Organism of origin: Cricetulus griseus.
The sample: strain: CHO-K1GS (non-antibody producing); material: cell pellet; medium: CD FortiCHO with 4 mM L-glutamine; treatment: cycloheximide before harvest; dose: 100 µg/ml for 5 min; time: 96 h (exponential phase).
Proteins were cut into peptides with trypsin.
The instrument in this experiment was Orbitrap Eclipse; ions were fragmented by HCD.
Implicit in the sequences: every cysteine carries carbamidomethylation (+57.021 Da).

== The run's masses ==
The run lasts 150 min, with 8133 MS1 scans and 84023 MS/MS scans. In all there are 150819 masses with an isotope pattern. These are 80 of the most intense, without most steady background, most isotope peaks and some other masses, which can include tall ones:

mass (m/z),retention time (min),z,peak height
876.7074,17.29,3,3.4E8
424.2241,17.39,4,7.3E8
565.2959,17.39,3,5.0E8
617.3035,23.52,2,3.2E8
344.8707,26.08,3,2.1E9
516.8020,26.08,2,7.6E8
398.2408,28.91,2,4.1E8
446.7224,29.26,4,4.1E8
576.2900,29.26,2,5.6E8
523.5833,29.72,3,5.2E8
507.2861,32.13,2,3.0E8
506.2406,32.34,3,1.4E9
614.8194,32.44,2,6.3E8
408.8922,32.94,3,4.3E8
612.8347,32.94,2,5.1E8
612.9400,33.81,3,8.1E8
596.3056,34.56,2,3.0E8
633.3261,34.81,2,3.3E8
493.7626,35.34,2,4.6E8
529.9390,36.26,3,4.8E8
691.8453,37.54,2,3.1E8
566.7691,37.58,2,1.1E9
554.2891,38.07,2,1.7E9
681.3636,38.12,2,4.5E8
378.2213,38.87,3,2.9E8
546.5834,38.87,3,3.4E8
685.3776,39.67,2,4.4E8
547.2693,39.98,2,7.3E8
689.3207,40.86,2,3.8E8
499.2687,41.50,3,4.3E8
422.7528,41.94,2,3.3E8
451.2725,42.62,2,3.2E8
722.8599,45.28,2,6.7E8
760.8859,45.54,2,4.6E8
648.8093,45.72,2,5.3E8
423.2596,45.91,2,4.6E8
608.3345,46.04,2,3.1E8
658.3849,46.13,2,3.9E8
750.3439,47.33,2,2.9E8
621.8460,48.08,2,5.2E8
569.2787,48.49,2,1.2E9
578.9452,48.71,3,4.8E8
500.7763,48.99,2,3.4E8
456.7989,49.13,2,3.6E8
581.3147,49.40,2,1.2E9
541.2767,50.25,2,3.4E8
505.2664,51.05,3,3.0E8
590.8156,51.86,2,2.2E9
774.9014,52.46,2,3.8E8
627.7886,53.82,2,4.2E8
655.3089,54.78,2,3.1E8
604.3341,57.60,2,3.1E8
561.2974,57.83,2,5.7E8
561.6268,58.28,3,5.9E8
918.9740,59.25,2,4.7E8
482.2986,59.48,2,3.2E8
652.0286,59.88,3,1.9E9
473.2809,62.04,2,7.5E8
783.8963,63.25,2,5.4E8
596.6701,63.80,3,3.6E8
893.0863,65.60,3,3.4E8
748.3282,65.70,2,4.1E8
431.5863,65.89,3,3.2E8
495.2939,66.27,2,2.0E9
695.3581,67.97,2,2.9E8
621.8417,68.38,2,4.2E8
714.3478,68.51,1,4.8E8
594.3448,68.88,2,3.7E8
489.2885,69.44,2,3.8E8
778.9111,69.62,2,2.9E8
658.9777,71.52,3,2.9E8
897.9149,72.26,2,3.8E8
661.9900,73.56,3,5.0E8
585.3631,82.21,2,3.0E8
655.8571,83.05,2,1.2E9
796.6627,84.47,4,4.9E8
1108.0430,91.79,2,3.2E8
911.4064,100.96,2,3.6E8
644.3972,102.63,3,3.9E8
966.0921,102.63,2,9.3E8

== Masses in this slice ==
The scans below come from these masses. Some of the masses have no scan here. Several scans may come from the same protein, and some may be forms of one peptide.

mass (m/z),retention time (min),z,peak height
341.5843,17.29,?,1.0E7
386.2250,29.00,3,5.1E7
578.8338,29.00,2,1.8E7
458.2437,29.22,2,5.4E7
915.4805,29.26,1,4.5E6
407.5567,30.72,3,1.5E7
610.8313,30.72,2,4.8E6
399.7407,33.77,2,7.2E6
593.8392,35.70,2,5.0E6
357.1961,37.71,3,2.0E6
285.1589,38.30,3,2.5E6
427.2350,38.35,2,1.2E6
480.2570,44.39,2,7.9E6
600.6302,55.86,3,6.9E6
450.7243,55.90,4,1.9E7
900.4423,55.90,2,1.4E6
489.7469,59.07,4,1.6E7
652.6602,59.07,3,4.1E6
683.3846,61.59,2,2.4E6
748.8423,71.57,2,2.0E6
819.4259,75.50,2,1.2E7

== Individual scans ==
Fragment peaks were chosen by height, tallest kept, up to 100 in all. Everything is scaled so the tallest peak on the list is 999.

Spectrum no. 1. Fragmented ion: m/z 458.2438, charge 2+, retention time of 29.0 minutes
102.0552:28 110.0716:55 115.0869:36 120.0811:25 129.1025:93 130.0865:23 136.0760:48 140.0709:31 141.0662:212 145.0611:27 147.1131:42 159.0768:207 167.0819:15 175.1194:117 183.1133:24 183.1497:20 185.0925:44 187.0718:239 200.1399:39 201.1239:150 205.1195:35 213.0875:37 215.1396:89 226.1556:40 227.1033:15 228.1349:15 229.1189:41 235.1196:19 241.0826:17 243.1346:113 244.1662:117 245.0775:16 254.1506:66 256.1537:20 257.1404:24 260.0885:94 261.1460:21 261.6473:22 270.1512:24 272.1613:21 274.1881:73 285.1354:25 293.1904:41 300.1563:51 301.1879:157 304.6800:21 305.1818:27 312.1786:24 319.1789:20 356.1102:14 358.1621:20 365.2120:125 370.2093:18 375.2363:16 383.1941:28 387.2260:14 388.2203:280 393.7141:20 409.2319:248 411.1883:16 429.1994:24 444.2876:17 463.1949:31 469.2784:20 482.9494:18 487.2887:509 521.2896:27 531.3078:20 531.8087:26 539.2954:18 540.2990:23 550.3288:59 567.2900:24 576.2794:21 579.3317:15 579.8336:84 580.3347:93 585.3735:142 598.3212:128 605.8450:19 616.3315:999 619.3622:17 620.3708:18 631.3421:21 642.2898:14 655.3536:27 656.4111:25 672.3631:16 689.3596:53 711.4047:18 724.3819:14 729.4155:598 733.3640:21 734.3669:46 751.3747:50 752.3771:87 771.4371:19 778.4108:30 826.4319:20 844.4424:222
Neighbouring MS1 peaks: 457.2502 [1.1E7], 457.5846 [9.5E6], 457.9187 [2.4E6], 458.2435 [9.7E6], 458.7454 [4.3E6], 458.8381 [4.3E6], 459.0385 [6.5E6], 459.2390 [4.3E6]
Candidates, best first:
1. ADIEVSGPK 99%
Annotation: {"imm. E": 102.0552, "y1-H2O": 129.1025, "y1-NH3": 130.0865, "int(SG)": 145.0611, "y1": 147.1131, "a2": 159.0768, "b2": 187.0718, "int(DI-CO)": 201.1239, "int(IE-CO)": 215.1396, "y2-H2O": 226.1556, "int(DI)": 229.1189, "int(IE)": 243.1346, "y2": 244.1662, "a3": 272.1613, "b3": 300.1563, "y3": 301.1879, "int(DIE)": 358.1621, "y7++": 365.2120, "y4-H2O": 370.2093, "y4": 388.2203, "b4-H2O": 411.1883, "b4": 429.1994, "y5-H2O": 469.2784, "y5": 487.2887, "y6-H2O": 598.3212, "y6": 616.3315, "y7-H2O": 711.4047, "y7": 729.4155, "y8-H2O": 826.4319, "y8": 844.4424}

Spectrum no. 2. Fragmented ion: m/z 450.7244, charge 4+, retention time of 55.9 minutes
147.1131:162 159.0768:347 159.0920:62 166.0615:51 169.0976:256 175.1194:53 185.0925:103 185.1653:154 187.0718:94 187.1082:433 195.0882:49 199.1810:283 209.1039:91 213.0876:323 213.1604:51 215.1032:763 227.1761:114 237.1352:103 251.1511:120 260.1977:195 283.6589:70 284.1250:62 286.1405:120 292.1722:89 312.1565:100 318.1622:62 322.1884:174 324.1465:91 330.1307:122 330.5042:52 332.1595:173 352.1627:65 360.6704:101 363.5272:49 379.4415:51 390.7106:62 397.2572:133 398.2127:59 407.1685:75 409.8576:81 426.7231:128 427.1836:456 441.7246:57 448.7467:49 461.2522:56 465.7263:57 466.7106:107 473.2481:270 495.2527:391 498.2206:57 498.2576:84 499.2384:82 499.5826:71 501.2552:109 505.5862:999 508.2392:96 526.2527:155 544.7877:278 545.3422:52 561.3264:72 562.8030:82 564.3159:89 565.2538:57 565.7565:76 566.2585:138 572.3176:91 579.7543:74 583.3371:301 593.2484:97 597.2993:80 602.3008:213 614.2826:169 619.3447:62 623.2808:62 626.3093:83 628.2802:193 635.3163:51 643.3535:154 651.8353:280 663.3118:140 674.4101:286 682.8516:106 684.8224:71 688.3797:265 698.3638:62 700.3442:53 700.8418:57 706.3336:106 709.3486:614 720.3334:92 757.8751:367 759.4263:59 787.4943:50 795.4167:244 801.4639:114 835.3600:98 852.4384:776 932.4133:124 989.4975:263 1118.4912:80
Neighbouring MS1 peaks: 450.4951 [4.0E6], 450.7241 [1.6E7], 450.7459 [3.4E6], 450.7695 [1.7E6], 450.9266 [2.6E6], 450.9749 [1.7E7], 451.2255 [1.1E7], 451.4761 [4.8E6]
Candidates, best first:
1. VDAPDVDVHGPDWHLK 99%
Annotation: {"y1": 147.1131, "int(DA-CO)": 159.0768, "imm. W": 159.0920, "int(AP)": 169.0976, "int(PD-CO)": 185.0925, "int(DA)": 187.0718, "a2": 187.1082, "int(HG)": 195.0882, "int(PD)": 213.0876, "b2": 215.1032, "int(VH)": 237.1352, "int(HL)": 251.1511, "y2": 260.1977, "y4-NH3++": 283.6589, "int(DAP)": 284.1250, "b3": 286.1405, "y4++": 292.1722, "int(PDV)": 312.1565, "int(WH)": 324.1465, "int(DVD)": 330.1307, "y8+++": 330.5042, "int(DVH)": 352.1627, "y9+++": 363.5272, "y13++++": 379.4415, "y3": 397.2572, "y6++": 398.2127, "int(HGPD)": 407.1685, "y7++": 426.7231, "int(PDVD)": 427.1836, "y8++": 495.2527, "b5": 498.2206, "y13+++": 505.5862, "int(PDVDV)": 526.2527, "y9++": 544.7877, "y4": 583.3371, "y10++": 602.3008, "y11++": 651.8353, "int(PDVDVH)": 663.3118, "y5": 698.3638, "y12-H2O++": 700.3442, "y12-NH3++": 700.8418, "y12++": 709.3486, "y13++": 757.8751, "y6": 795.4167, "y7": 852.4384, "y8": 989.4975}

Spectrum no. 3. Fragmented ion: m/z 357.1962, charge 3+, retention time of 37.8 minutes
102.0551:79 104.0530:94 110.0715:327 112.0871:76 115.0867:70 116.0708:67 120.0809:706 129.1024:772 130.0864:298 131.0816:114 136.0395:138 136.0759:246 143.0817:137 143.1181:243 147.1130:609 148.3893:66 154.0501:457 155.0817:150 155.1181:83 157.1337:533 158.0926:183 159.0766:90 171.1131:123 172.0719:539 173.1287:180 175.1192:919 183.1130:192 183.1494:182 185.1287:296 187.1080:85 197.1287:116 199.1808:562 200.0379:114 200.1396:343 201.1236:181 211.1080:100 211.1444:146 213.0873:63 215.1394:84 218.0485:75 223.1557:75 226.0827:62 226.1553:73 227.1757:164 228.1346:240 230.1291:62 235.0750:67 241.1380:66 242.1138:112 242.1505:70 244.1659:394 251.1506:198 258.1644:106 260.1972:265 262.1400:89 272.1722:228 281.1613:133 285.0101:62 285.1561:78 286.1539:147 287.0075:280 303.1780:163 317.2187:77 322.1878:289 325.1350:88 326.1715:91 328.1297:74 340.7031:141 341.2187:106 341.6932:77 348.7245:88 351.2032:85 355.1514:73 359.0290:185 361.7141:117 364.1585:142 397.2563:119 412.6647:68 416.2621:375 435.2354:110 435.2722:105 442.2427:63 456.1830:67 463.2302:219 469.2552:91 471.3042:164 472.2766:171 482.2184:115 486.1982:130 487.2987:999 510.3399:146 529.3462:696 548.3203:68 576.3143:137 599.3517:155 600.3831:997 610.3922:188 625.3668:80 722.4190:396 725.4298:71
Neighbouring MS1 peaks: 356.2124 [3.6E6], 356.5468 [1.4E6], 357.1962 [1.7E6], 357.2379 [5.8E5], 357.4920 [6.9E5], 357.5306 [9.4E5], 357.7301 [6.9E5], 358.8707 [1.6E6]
Candidates, best first:
1. ISM[Oxidation]PDLHLK 99%
Annotation: {"imm. M": 104.0530, "imm. H": 110.0715, "y1-H2O": 129.1024, "y1-NH3": 130.0864, "y1": 147.1130, "a2": 173.1287, "b2-H2O": 183.1130, "b2": 201.1236, "y2": 260.1972, "y6++": 361.7141, "y3": 397.2563, "y7++": 435.2354, "y4": 510.3399, "y5": 625.3668, "y6": 722.4190}

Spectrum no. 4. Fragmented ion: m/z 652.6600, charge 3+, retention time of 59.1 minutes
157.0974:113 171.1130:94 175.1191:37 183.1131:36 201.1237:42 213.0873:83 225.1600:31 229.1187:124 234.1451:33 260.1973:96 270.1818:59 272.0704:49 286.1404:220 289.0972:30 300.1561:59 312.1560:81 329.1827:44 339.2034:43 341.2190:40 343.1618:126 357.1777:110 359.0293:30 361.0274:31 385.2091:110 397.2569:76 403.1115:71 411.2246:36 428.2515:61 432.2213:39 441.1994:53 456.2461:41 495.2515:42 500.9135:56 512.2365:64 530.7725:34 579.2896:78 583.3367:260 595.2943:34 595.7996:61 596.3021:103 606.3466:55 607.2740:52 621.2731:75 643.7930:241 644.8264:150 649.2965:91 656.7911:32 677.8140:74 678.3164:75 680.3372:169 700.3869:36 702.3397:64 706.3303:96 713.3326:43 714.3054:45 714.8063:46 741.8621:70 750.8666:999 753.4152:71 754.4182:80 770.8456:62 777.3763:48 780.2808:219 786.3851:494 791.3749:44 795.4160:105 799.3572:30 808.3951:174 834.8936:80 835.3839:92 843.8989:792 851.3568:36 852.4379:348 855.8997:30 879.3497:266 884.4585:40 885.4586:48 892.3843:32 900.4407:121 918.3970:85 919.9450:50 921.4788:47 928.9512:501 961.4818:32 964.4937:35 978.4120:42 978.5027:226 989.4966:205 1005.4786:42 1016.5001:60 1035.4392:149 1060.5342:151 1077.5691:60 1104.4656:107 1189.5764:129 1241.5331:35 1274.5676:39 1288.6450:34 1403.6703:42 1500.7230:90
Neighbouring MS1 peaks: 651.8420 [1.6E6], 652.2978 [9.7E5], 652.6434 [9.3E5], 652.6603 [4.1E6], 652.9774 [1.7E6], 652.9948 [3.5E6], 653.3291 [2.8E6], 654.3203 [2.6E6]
Candidates, best first:
1. VGIDAPDVEAHGPDWHLK 99%
Annotation: {"b2": 157.0974, "int(GI)": 171.1130, "int(ID-CO)": 201.1237, "int(PD)": 213.0873, "int(ID)": 229.1187, "y2": 260.1973, "b3": 270.1818, "int(GID)": 286.1404, "int(IDA)": 300.1561, "int(PDV)": 312.1560, "int(GIDA)": 357.1777, "b4": 385.2091, "y3": 397.2569, "a5": 428.2515, "int(PDVE)": 441.1994, "b5": 456.2461, "y8++": 495.2515, "int(PDVEA)": 512.2365, "y9++": 530.7725, "y4": 583.3367, "y10++": 595.2943, "y11++": 644.8264, "int(PDVEAH)": 649.2965, "b14-H2O++": 678.3164, "y12++": 702.3397, "y13-H2O++": 741.8621, "y13++": 750.8666, "y14-H2O++": 777.3763, "y14++": 786.3851, "y6": 795.4160, "y15-H2O++": 834.8936, "y15-NH3++": 835.3839, "y15++": 843.8989, "y7": 852.4379, "y16++": 900.4407, "y17-H2O++": 919.9450, "y17++": 928.9512, "y8": 989.4966, "y9": 1060.5342, "y10": 1189.5764, "y11": 1288.6450, "y12": 1403.6703, "y13": 1500.7230}
Apparently also in the isolation window: HGEPEDDVVGLQTFQER [z=3] - y1 175.1191, y3 432.2213, y4 579.2896, y5 680.3372, b7 780.2808, y6 808.3951, b8 879.3497, y7 921.4788, b9 978.4120, y8 978.5027, b10 1035.4392, y9 1077.5691

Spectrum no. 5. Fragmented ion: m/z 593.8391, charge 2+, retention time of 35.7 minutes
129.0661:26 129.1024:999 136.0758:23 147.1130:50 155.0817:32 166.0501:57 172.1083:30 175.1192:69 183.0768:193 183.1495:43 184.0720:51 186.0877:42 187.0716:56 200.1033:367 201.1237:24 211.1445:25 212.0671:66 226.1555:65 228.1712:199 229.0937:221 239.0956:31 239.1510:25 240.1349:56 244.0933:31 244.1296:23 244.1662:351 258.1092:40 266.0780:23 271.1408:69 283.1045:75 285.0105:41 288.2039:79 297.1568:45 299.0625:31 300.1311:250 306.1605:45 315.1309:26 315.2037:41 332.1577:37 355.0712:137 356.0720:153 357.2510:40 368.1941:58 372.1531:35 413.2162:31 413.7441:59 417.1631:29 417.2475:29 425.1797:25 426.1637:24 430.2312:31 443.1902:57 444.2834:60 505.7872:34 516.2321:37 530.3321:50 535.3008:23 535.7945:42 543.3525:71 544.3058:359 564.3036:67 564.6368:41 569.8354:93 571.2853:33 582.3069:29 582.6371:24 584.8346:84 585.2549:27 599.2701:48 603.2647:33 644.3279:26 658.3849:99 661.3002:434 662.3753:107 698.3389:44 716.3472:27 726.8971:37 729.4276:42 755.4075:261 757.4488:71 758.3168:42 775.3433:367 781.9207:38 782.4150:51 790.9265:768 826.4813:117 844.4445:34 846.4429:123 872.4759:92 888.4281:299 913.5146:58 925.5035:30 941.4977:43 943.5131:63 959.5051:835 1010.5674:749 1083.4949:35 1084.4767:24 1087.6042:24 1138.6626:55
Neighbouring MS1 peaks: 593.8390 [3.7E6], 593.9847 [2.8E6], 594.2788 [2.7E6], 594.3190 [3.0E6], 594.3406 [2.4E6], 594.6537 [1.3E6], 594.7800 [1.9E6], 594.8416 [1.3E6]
Candidates, best first:
1. VKSDVDVSLPK 99%
Annotation: {"y1-H2O": 129.1024, "y1": 147.1130, "b2-NH3": 211.1445, "y2-H2O": 226.1555, "b2": 228.1712, "y2": 244.1662, "b3": 315.2037, "y3": 357.2510, "int(SDVD)": 417.1631, "b4": 430.2312, "y4": 444.2834, "y10-H2O++": 535.3008, "y10-NH3++": 535.7945, "y5": 543.3525, "y10++": 544.3058, "precursor-H2O++": 584.8346, "b6": 644.3279, "y6": 658.3849, "y7": 757.4488, "y8": 872.4759, "b9-H2O": 925.5035, "y9-H2O": 941.4977, "b9": 943.5131, "y9": 959.5051, "y10": 1087.6042}
Apparently also in the isolation window: AQAGEGQKPSPAQLELR [z=3] - y1 175.1192, b2 200.1033, b3 271.1408, y2 288.2039, y3 417.2475, y4 530.3321, y6 729.4276, y7 826.4813, y8 913.5146, y9 1010.5674, y10 1138.6626

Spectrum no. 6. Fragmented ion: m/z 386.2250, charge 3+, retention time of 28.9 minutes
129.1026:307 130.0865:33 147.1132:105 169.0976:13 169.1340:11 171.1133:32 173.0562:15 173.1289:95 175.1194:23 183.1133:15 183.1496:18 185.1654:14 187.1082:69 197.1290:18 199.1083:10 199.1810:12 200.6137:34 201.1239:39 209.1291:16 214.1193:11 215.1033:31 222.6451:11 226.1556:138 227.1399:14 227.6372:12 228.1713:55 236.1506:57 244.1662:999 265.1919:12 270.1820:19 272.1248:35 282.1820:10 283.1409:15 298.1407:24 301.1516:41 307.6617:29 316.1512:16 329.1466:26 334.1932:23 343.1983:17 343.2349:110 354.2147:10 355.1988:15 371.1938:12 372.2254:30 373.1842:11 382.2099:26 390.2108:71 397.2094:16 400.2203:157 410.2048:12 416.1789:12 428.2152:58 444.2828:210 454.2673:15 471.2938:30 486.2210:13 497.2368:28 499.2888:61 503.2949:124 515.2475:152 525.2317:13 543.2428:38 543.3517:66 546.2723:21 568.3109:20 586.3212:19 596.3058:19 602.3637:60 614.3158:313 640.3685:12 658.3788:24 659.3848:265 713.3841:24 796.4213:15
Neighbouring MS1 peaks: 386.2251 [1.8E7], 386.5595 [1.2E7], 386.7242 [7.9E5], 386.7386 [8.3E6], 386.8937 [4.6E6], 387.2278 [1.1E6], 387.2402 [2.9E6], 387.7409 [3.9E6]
Candidates, best first:
1. VKGDVDVTVPK 98%
Annotation: {"y1-H2O": 129.1026, "y1-NH3": 130.0865, "y1": 147.1132, "int(VP-CO)": 169.1340, "int(GD)": 173.0562, "int(VT-CO)": 173.1289, "int(VT-H2O)": 183.1133, "int(DV-CO)": 187.1082, "int(VP)": 197.1290, "b4++": 200.6137, "int(VT)": 201.1239, "int(DV)": 215.1033, "y4++": 222.6451, "y2-H2O": 226.1556, "y2-NH3": 227.1399, "b2": 228.1713, "y2": 244.1662, "int(GDV)": 272.1248, "int(DVT-H2O)": 298.1407, "int(KGD)": 301.1516, "b6++": 307.6617, "int(DVT)": 316.1512, "y3": 343.2349, "a4": 372.2254, "b4-H2O": 382.2099, "b4": 400.2203, "y4": 444.2828, "a5": 471.2938, "b5": 499.2888, "y5": 543.3517, "a6": 586.3212, "b6-H2O": 596.3058, "b6": 614.3158, "y6-H2O": 640.3685, "y6": 658.3788, "b7": 713.3841, "b8-H2O": 796.4213}
Apparently also in the isolation window: IGVITNR [z=2] - b2 171.1133, y1 175.1194, b3 270.1820, y3 390.2108, y4 503.2949, y5 602.3637, y6 659.3848

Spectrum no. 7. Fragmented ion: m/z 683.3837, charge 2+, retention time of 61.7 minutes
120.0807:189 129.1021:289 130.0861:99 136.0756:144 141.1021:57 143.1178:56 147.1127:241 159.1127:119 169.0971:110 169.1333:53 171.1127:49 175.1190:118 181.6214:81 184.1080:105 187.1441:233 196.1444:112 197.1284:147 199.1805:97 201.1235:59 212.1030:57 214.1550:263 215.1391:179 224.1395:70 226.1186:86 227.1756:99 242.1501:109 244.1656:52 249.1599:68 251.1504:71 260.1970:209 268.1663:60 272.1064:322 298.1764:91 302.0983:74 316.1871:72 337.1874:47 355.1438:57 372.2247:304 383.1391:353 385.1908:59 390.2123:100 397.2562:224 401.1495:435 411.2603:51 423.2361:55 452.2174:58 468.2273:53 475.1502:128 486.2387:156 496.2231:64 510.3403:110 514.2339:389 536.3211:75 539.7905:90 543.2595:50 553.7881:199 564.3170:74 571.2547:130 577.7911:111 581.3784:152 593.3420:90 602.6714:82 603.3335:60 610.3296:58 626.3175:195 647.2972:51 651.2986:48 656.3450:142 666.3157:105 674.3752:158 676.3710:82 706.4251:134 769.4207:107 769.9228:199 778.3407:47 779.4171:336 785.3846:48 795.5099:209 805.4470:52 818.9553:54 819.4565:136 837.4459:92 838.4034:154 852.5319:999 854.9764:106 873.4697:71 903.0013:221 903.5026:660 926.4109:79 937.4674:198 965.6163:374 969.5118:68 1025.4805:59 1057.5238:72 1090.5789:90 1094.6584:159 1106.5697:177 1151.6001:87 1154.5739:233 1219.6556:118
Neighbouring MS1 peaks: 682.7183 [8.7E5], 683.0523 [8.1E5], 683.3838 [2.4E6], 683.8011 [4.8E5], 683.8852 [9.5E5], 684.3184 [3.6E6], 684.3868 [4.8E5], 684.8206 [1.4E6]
Relative to scan 3, the neutral mass is about 296.19 Da heavier. Recurring here: scan 3's y1, y2, y3 and y4.
Candidates, best first:
1. APKISM[Oxidation]PDLHLK 55%
Annotation: {"y1-H2O": 129.1021, "y1-NH3": 130.0861, "a2": 141.1021, "y1": 147.1127, "b2": 169.0971, "y2": 260.1970, "y3": 397.2562, "y4": 510.3403, "b10++": 553.7881, "b11++": 610.3296, "precursor-H2O++": 674.3752, "b9": 969.5118, "b10": 1106.5697, "b11": 1219.6556}
Apparently also in the isolation window: TLTIVDTGIGM[Oxidation]TK [z=2] - b2 215.1391, b3 316.1871, y4 452.2174, y8 838.4034, y9 937.4674, y11 1151.6001

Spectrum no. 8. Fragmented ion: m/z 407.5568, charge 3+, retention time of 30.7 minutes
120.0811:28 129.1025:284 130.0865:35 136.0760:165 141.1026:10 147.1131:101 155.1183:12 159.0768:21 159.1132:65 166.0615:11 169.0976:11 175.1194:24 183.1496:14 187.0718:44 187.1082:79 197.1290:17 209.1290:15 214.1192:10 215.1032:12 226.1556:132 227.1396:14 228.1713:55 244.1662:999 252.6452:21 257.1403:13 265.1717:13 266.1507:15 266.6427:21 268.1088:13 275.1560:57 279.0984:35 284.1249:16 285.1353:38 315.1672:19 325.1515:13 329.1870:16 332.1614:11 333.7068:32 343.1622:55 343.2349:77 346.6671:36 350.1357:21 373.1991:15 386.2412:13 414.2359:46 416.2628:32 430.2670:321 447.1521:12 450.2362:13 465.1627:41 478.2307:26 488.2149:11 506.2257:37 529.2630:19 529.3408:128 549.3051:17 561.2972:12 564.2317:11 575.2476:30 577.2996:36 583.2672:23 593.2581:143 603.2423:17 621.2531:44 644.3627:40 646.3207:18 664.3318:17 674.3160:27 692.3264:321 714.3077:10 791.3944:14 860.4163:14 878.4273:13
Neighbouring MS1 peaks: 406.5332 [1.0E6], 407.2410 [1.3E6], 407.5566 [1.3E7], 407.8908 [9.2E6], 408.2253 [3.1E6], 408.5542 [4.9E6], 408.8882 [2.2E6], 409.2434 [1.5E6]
Candidates, best first:
1. VKGEYDVSVPK 99%
Annotation: {"y1-H2O": 129.1025, "y1-NH3": 130.0865, "imm. Y": 136.0760, "y1": 147.1131, "int(GE-CO)": 159.0768, "int(VS-CO)": 159.1132, "int(VS-H2O)": 169.0976, "int(GE)": 187.0718, "int(VS)": 187.1082, "int(VP)": 197.1290, "int(DV)": 215.1032, "y2-H2O": 226.1556, "y2-NH3": 227.1396, "b2": 228.1713, "y2": 244.1662, "y5++": 265.1717, "int(YD)": 279.0984, "int(KGE)": 315.1672, "y3": 343.2349, "b6++": 346.6671, "int(GEY)": 350.1357, "a4": 386.2412, "b4": 414.2359, "y4": 430.2670, "int(GEYD)": 465.1627, "int(KGEY)": 478.2307, "b10-NH3++": 529.2630, "y5": 529.3408, "a5": 549.3051, "y10++": 561.2972, "b5": 577.2996, "y6": 644.3627, "a6": 664.3318, "b6-H2O": 674.3160, "b6": 692.3264, "b7": 791.3944, "b8-H2O": 860.4163, "b8": 878.4273}

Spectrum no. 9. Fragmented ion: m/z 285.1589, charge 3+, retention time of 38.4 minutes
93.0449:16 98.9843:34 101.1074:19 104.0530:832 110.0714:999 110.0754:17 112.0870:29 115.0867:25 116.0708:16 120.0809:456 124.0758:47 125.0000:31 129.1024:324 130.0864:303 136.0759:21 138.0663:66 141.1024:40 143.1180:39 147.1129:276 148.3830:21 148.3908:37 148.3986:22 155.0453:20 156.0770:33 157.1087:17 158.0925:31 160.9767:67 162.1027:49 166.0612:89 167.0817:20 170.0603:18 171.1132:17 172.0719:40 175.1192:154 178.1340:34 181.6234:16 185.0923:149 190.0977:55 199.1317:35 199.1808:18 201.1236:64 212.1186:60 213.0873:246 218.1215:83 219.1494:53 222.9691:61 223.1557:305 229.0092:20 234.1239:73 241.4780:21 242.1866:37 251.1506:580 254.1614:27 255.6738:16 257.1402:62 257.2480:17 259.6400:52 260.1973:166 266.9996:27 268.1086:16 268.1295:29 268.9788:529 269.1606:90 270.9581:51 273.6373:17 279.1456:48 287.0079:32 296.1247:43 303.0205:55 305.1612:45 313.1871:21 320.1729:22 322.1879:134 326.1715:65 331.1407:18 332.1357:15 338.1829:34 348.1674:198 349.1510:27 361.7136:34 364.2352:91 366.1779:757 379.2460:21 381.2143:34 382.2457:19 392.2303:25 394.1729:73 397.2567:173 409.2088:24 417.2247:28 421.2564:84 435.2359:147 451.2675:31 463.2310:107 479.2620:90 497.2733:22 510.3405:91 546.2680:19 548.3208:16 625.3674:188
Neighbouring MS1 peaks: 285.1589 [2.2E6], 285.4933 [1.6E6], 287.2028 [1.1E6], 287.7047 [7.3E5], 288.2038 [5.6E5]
Against scan 3, this peptide measures about 216.11 Da lighter. The peaks in common include scan 3's y1, y2, y3, y4, y5 and y6++.
Candidates, best first:
1. MPDLHLK 99%
Annotation: {"imm. K": 101.1074, "imm. M": 104.0530, "imm. H": 110.0714, "y1-H2O": 129.1024, "y1-NH3": 130.0864, "y1": 147.1129, "y3++": 199.1317, "y6+++": 241.4780, "y2-H2O": 242.1866, "y4++": 255.6738, "y2": 260.1973, "y5++": 313.1871, "int(PDL)": 326.1715, "y6++": 361.7136, "int(LHL)": 364.2352, "int(DLH)": 366.1779, "y3-H2O": 379.2460, "y3": 397.2567, "int(PDLH)": 463.2310, "int(DLHL)": 479.2620, "y4": 510.3405, "y5": 625.3674}

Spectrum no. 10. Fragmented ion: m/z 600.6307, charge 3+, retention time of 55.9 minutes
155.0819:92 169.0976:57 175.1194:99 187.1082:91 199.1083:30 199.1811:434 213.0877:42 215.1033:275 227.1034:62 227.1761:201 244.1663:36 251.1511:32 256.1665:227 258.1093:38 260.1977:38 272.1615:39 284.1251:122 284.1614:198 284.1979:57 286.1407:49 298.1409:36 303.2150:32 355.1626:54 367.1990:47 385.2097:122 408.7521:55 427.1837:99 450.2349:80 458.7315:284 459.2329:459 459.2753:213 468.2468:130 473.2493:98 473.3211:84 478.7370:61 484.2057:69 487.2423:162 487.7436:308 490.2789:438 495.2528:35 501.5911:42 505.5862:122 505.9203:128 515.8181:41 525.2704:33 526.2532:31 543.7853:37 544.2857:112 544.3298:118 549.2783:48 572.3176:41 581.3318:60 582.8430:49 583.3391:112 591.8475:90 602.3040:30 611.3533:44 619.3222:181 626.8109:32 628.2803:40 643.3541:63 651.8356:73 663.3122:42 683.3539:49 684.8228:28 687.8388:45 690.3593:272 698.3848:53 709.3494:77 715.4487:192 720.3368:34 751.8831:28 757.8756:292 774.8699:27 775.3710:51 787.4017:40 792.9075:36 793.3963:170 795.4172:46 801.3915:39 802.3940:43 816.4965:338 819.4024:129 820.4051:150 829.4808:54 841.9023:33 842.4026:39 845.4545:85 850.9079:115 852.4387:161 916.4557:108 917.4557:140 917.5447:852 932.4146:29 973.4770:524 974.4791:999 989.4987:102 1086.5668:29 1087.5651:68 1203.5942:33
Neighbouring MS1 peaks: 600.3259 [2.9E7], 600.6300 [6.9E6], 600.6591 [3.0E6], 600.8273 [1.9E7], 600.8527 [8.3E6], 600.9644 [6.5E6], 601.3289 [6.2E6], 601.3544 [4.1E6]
The same neutral mass as scan 2, in a different charge state and at about the same time. Shared peaks include that scan's y7, y8, y8++, y10++, y11++, y12++, y13++ and y13+++.
Candidates, best first:
1. VDAPDVDVHGPDWHLK 90%
Annotation: {"a2": 187.1082, "b2": 215.1033, "y2": 260.1977, "b3": 286.1407, "y8++": 495.2528, "y13+++": 505.5862, "y13+++ iso1": 505.9203, "y4": 583.3391, "y10++": 602.3040, "y11++": 651.8356, "y12++": 709.3494, "y13++": 757.8756, "y14++": 793.3963, "y6": 795.4172, "y15-H2O++": 841.9023, "y15-NH3++": 842.4026, "y15++": 850.9079, "y7": 852.4387, "y8": 989.4987, "y10": 1203.5942}
Apparently also in the isolation window: ILGPEAEPAFR [z=2] - y1 175.1194, b2 227.1761, b3 284.1979, y4 490.2789, b6 581.3318, y5 619.3222, y6 690.3593, y7 819.4024, y8 916.4557, y9 973.4770, y10 1086.5668

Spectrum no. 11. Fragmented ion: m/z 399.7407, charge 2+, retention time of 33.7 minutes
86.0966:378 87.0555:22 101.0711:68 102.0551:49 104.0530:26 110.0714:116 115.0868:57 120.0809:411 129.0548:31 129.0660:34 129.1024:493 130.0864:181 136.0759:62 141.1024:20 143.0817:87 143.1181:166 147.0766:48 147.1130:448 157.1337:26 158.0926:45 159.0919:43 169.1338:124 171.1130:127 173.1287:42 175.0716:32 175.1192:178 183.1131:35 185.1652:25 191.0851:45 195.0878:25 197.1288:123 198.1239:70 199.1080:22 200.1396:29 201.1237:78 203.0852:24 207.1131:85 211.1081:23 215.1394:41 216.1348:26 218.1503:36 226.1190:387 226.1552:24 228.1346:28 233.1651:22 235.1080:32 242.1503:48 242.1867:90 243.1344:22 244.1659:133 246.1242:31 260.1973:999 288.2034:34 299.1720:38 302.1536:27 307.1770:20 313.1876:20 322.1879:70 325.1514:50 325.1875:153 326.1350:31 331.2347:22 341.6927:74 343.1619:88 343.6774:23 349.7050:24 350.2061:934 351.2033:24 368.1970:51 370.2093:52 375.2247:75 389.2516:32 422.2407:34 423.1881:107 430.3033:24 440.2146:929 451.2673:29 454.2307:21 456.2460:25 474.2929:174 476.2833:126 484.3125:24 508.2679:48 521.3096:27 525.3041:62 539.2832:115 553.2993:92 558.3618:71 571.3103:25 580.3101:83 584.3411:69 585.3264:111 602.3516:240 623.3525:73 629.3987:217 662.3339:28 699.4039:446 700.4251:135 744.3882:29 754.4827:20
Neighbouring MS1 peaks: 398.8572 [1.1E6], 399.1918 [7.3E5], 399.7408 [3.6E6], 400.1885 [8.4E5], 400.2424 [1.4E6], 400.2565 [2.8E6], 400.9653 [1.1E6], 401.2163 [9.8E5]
Candidates, best first:
1. VPQVDIK 99%
Annotation: {"imm. L/I": 86.0966, "imm. Q": 101.0711, "y1-H2O": 129.1024, "y1-NH3": 130.0864, "y1": 147.1130, "a2": 169.1338, "b2": 197.1288, "int(PQ-CO)": 198.1239, "int(QV-CO)": 200.1396, "int(PQ)": 226.1190, "int(QV)": 228.1346, "y2-H2O": 242.1867, "y2": 260.1973, "b3-H2O": 307.1770, "b3": 325.1875, "y6-NH3++": 341.6927, "int(QVD)": 343.1619, "y6++": 350.2061, "y3": 375.2247, "int(PQVD)": 440.2146, "int(QVDI)": 456.2460, "y4": 474.2929, "b5": 539.2832, "int(PQVDI)": 553.2993, "y5-H2O": 584.3411, "y5-NH3": 585.3264, "y5": 602.3516, "y6": 699.4039}
Apparently also in the isolation window: VAAGLQIK [z=2] - b2 171.1130, b3 242.1503, b4 299.1720, y5 558.3618, y6 629.3987

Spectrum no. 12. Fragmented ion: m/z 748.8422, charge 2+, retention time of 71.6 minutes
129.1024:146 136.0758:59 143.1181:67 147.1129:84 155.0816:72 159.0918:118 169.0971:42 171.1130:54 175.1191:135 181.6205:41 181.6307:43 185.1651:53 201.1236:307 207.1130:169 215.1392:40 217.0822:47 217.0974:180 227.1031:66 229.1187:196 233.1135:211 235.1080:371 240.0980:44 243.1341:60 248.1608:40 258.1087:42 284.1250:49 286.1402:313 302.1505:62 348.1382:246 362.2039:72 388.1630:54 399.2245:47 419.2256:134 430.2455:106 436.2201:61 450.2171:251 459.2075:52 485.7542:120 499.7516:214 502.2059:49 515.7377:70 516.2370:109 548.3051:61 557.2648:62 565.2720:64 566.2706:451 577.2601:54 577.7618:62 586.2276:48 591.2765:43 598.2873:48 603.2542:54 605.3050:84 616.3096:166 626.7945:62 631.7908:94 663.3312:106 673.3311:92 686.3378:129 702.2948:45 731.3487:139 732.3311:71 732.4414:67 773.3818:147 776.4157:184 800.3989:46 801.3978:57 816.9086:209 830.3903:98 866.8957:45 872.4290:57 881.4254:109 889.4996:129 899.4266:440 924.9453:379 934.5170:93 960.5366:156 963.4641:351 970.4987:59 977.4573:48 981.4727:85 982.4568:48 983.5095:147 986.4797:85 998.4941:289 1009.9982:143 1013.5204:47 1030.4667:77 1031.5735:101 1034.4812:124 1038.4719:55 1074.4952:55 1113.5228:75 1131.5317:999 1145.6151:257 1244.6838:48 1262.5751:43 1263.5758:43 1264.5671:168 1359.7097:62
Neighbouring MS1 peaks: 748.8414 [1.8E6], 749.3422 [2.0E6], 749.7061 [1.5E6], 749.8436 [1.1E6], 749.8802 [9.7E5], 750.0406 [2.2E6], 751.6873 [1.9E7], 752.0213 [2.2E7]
Candidates, best first:
1. FSMPGFKGEGPEVD 99%
Annotation: {"a2": 207.1130, "b2-H2O": 217.0974, "y2": 233.1135, "b2": 235.1080, "int(EGP)": 284.1250, "int(PGF)": 302.1505, "b3-H2O": 348.1382, "int(PGFK)": 430.2455, "y4": 459.2075, "y11-H2O++": 557.2648, "y11++": 566.2706, "int(PGFKGE)": 616.3096, "y12++": 631.7908, "y7": 702.2948, "y8": 830.3903, "y9": 977.4573, "y10": 1034.4812, "b10": 1038.4719, "y11-H2O": 1113.5228, "y11": 1131.5317, "y12": 1262.5751, "y12 iso1": 1263.5758, "b12": 1264.5671}

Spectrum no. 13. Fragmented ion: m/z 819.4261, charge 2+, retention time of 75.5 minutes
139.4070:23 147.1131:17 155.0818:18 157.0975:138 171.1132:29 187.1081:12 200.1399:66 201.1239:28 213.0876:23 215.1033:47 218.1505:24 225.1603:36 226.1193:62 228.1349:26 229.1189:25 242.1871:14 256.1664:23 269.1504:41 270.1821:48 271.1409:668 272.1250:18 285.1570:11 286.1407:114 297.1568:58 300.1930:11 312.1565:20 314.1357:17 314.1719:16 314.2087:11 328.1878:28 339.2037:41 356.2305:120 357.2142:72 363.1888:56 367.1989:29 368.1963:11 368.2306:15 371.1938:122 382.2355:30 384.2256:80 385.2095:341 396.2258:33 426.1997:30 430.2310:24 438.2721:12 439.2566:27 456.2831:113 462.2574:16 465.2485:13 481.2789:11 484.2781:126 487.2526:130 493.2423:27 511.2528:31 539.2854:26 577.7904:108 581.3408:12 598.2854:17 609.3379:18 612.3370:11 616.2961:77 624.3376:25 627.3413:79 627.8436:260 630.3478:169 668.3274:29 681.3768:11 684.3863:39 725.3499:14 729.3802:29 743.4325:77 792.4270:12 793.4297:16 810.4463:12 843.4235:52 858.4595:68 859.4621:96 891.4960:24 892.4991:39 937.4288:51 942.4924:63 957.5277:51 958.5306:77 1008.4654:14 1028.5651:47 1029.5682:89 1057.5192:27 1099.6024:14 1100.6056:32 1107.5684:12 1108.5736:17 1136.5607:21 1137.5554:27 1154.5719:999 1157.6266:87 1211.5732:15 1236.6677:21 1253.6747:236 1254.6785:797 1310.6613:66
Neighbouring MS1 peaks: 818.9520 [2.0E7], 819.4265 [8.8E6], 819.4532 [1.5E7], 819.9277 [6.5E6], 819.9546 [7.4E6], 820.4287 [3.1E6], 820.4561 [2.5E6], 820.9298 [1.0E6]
Candidates, best first:
1. VDIGVPDVNIEGPDAK 99%
Annotation: {"y1": 147.1131, "a2": 187.1081, "y2-H2O": 200.1399, "y2-NH3": 201.1239, "b2": 215.1033, "y2": 218.1505, "int(IGV)": 270.1821, "int(DIG)": 286.1407, "a3": 300.1930, "int(VPD)": 312.1565, "b3": 328.1878, "a4": 357.2142, "b4-H2O": 367.1989, "b4": 385.2095, "int(PDVN)": 426.1997, "y4": 430.2310, "a5": 456.2831, "b5": 484.2781, "y5": 487.2526, "int(PDVNI)": 539.2854, "y11++": 577.7904, "y6-H2O": 598.2854, "y6": 616.2961, "int(PDVNIE)": 668.3274, "y7": 729.3802, "y8": 843.4235, "y9": 942.4924, "y10": 1057.5192, "y11-H2O": 1136.5607, "y11-NH3": 1137.5554, "y11": 1154.5719, "y13": 1310.6613}
Apparently also in the isolation window: GVNLPGAAVDLPAVSEK [z=2] - b2 157.0975, b3 271.1409, y3 363.1888, b4 384.2256, y4 462.2574, b5 481.2789, b7 609.3379, y6 630.3478, y7 743.4325, y8 858.4595, y9 957.5277, y10 1028.5651, y11 1099.6024, y13 1253.6747

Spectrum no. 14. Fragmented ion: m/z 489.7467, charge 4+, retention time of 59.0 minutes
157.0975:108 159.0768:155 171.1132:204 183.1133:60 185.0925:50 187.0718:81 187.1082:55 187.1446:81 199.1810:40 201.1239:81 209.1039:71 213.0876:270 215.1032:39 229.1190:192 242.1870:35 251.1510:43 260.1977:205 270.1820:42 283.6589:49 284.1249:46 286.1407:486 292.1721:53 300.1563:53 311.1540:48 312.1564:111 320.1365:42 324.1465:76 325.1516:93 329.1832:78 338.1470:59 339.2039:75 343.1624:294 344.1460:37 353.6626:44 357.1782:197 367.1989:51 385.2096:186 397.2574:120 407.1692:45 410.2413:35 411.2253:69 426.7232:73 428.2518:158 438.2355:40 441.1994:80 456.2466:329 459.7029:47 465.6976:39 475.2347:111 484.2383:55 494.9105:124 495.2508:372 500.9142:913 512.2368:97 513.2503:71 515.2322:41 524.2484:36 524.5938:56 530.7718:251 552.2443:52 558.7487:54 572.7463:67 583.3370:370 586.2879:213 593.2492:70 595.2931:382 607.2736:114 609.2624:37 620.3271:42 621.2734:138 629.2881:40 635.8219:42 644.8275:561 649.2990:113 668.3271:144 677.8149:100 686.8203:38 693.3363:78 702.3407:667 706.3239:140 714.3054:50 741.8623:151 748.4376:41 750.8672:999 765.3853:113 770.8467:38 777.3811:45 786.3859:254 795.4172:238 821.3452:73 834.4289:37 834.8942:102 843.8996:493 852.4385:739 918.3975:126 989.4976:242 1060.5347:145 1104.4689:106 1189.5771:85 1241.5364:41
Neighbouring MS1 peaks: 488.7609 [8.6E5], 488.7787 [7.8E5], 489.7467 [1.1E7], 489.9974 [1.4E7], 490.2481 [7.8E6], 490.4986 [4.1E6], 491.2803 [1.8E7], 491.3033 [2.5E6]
The same neutral mass as scan 4, at another charge and at about the same time. Shared peaks include that scan's y9++, y10, y10++, y11++, y12++, y13++, y14++ and y15++.
Candidates, best first:
1. VGIDAPDVEAHGPDWHLK 99%
Annotation: {"b2": 157.0975, "int(DA-CO)": 159.0768, "int(GI)": 171.1132, "int(PD-CO)": 185.0925, "int(DA)": 187.0718, "int(DV-CO)": 187.1082, "int(ID-CO)": 201.1239, "int(AH)": 209.1039, "int(PD)": 213.0876, "int(DV)": 215.1032, "int(ID)": 229.1190, "a3": 242.1870, "int(HL)": 251.1510, "y2": 260.1977, "b3": 270.1820, "y4-NH3++": 283.6589, "int(DAP)": 284.1249, "int(GID)": 286.1407, "y4++": 292.1721, "int(IDA)": 300.1563, "int(PDV)": 312.1564, "int(EAH-H2O)": 320.1365, "int(WH)": 324.1465, "int(EAH)": 338.1470, "int(DVE)": 344.1460, "int(GIDA)": 357.1782, "b4-H2O": 367.1989, "b4": 385.2096, "y3": 397.2574, "int(HGPD)": 407.1692, "y7++": 426.7232, "a5": 428.2518, "b5-H2O": 438.2355, "int(PDVE)": 441.1994, "b5": 456.2466, "y8++": 495.2508, "y13+++": 500.9142, "int(PDVEA)": 512.2368, "y14+++": 524.5938, "y9++": 530.7718, "y4": 583.3370, "y10-H2O++": 586.2879, "y10++": 595.2931, "y11-H2O++": 635.8219, "y11++": 644.8275, "int(PDVEAH)": 649.2990, "b7": 668.3271, "y12-H2O++": 693.3363, "y12++": 702.3407, "y13-H2O++": 741.8623, "y13++": 750.8672, "y14-H2O++": 777.3811, "y14++": 786.3859, "y6": 795.4172, "y7-H2O": 834.4289, "y15-H2O++": 834.8942, "y15++": 843.8996, "y7": 852.4385, "y8": 989.4976, "y9": 1060.5347, "y10": 1189.5771}

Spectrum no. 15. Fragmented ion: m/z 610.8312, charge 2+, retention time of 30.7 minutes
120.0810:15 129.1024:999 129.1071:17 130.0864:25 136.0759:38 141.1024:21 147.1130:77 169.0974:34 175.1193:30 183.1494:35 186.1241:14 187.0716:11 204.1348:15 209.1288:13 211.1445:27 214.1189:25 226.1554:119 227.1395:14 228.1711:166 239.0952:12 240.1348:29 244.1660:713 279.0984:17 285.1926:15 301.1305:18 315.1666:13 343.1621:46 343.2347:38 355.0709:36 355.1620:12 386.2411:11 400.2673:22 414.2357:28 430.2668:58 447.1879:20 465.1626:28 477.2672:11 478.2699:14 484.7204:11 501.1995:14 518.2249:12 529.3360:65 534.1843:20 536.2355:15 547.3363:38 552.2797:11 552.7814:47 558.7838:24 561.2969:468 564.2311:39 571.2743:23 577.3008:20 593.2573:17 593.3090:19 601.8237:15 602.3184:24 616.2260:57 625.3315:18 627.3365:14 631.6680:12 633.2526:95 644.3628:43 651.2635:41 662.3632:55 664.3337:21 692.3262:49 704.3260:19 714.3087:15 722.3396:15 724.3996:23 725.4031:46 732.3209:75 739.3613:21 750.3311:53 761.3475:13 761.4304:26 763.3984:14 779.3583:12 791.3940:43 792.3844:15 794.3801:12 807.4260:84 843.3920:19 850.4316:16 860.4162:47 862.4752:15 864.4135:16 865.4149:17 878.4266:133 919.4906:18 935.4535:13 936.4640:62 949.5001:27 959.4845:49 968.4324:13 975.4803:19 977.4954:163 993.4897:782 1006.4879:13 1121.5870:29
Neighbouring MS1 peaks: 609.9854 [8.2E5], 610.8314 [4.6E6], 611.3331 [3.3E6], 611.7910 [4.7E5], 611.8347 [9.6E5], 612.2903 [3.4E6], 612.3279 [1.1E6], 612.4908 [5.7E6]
The same neutral mass as scan 8, at another charge and at about the same time. The peaks in common include that scan's b8, y1, y2, y3, y4, y5, y6 and y10++.
Candidates, best first:
1. VKGEYDVSVPK 99%
Annotation: {"y1-H2O": 129.1024, "y1-NH3": 130.0864, "imm. Y": 136.0759, "y1": 147.1130, "int(KG)": 186.1241, "int(GE)": 187.0716, "b2-NH3": 211.1445, "y2-H2O": 226.1554, "y2-NH3": 227.1395, "b2": 228.1711, "y2": 244.1660, "int(YD)": 279.0984, "b3": 285.1926, "int(KGE)": 315.1666, "y3": 343.2347, "a4": 386.2411, "b4": 414.2357, "y4": 430.2668, "int(GEYD)": 465.1626, "y5": 529.3360, "y10-NH3++": 552.7814, "y10++": 561.2969, "b5": 577.3008, "precursor-H2O++": 601.8237, "precursor-NH3++": 602.3184, "y6-NH3": 627.3365, "y6": 644.3628, "a6": 664.3337, "b6": 692.3262, "a7": 763.3984, "b7": 791.3940, "y7": 807.4260, "a8": 850.4316, "b8-H2O": 860.4162, "b8": 878.4266, "y8": 936.4640, "a9": 949.5001, "b9-H2O": 959.4845, "y9-H2O": 975.4803, "b9": 977.4954, "y9": 993.4897, "y10": 1121.5870}

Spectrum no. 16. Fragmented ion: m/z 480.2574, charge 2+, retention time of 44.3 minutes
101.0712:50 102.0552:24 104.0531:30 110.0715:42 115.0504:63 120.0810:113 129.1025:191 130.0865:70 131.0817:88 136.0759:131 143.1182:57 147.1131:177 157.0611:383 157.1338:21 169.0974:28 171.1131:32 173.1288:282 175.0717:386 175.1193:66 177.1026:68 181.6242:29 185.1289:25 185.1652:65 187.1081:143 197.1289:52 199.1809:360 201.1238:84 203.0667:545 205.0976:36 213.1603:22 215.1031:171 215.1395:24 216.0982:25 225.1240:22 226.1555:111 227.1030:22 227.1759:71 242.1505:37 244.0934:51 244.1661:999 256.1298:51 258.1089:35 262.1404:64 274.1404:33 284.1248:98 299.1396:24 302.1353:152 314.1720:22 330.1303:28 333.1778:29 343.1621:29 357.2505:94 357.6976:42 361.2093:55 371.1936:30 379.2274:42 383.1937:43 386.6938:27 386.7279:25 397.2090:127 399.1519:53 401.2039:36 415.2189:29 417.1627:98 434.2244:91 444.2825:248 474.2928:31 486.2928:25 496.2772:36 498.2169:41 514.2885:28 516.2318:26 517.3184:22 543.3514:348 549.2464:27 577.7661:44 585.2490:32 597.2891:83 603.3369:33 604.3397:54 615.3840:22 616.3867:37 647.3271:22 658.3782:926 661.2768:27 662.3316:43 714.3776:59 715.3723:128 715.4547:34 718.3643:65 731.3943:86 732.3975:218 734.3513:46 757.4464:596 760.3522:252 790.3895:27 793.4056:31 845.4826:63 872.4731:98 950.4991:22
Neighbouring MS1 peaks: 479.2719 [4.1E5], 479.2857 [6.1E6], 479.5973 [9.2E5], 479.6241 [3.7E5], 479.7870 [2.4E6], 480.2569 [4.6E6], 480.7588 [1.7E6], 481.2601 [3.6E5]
Relative to scan 5, this peptide measures about 227.16 Da lighter. The peaks in common include that scan's y1, y2, y3, y4, y5, y6, y7 and y8. Shifted by that mass: that scan's b4 to 203.0667 (b2 here), b6 to 417.1627 (b4 here).
Candidates, best first:
1. SDVDVSLPK 99%
Annotation: {"y1-H2O": 129.1025, "y1-NH3": 130.0865, "y1": 147.1131, "int(VS-H2O)": 169.0974, "int(SL-CO)": 173.1288, "a2": 175.0717, "int(VS)": 187.1081, "int(SL)": 201.1238, "b2": 203.0667, "int(DV)": 215.1031, "y2-H2O": 226.1555, "y2": 244.1661, "a3": 274.1404, "b3-H2O": 284.1248, "b3": 302.1353, "int(VDV)": 314.1720, "int(DVD)": 330.1303, "y3": 357.2505, "y7++": 379.2274, "b4-H2O": 399.1519, "int(VDVS)": 401.2039, "int(DVSL)": 415.2189, "b4": 417.1627, "y4": 444.2825, "b5-H2O": 498.2169, "b5": 516.2318, "y5": 543.3514, "b6-H2O": 585.2490, "y6": 658.3782, "y7": 757.4464, "y8": 872.4731}
Apparently also in the isolation window: LIQEIVDK [z=2] - b2 227.1759, y2 262.1404, y3 361.2093, y4 474.2928, y5 603.3369, y6 731.3943

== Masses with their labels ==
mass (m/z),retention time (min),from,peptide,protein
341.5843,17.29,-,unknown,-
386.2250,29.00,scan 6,VKGDVDVTVPK,Ahnak
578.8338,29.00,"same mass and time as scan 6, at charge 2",VKGDVDVTVPK,Ahnak
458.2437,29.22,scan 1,ADIEVSGPK,Ahnak
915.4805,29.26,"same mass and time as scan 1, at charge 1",ADIEVSGPK,Ahnak
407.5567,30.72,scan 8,VKGEYDVSVPK,Ahnak
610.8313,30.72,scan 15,VKGEYDVSVPK,Ahnak
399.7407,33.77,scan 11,VPQVDIK,Ahnak
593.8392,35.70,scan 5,VKSDVDVSLPK,Ahnak
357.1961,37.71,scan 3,ISM[Oxidation]PDLHLK,Ahnak
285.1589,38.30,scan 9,MPDLHLK,Ahnak
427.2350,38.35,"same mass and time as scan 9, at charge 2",MPDLHLK,Ahnak
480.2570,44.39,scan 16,SDVDVSLPK,Ahnak
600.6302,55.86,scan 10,VDAPDVDVHGPDWHLK,Ahnak
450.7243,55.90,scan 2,VDAPDVDVHGPDWHLK,Ahnak
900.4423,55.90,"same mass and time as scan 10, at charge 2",VDAPDVDVHGPDWHLK,Ahnak
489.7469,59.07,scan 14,VGIDAPDVEAHGPDWHLK,Ahnak
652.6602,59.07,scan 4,VGIDAPDVEAHGPDWHLK,Ahnak
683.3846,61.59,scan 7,APKISM[Oxidation]PDLHLK (uncertain),"Ahnak, if the peptide is right"
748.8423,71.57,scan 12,FSMPGFKGEGPEVD,Ahnak
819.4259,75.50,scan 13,VDIGVPDVNIEGPDAK,Ahnak

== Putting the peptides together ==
- Scans 1, 2, 3, 4, 5, 6, 8, 9, 10, 11, 12, 13, 14, 15 and 16: 12 peptides of Neuroblast differentiation-associated protein AHNAK isoform X20 (Ahnak, A0A9J7GVT0). These scans cover residues 1209-1219, 1226-1232, 1262-1275, 1281-1289, 1323-1331, 1490-1507, 1544-1559, 1591-1601, 1618-1633 and 1717-1727 of its 5551 residues. Scan 7 may belong here too.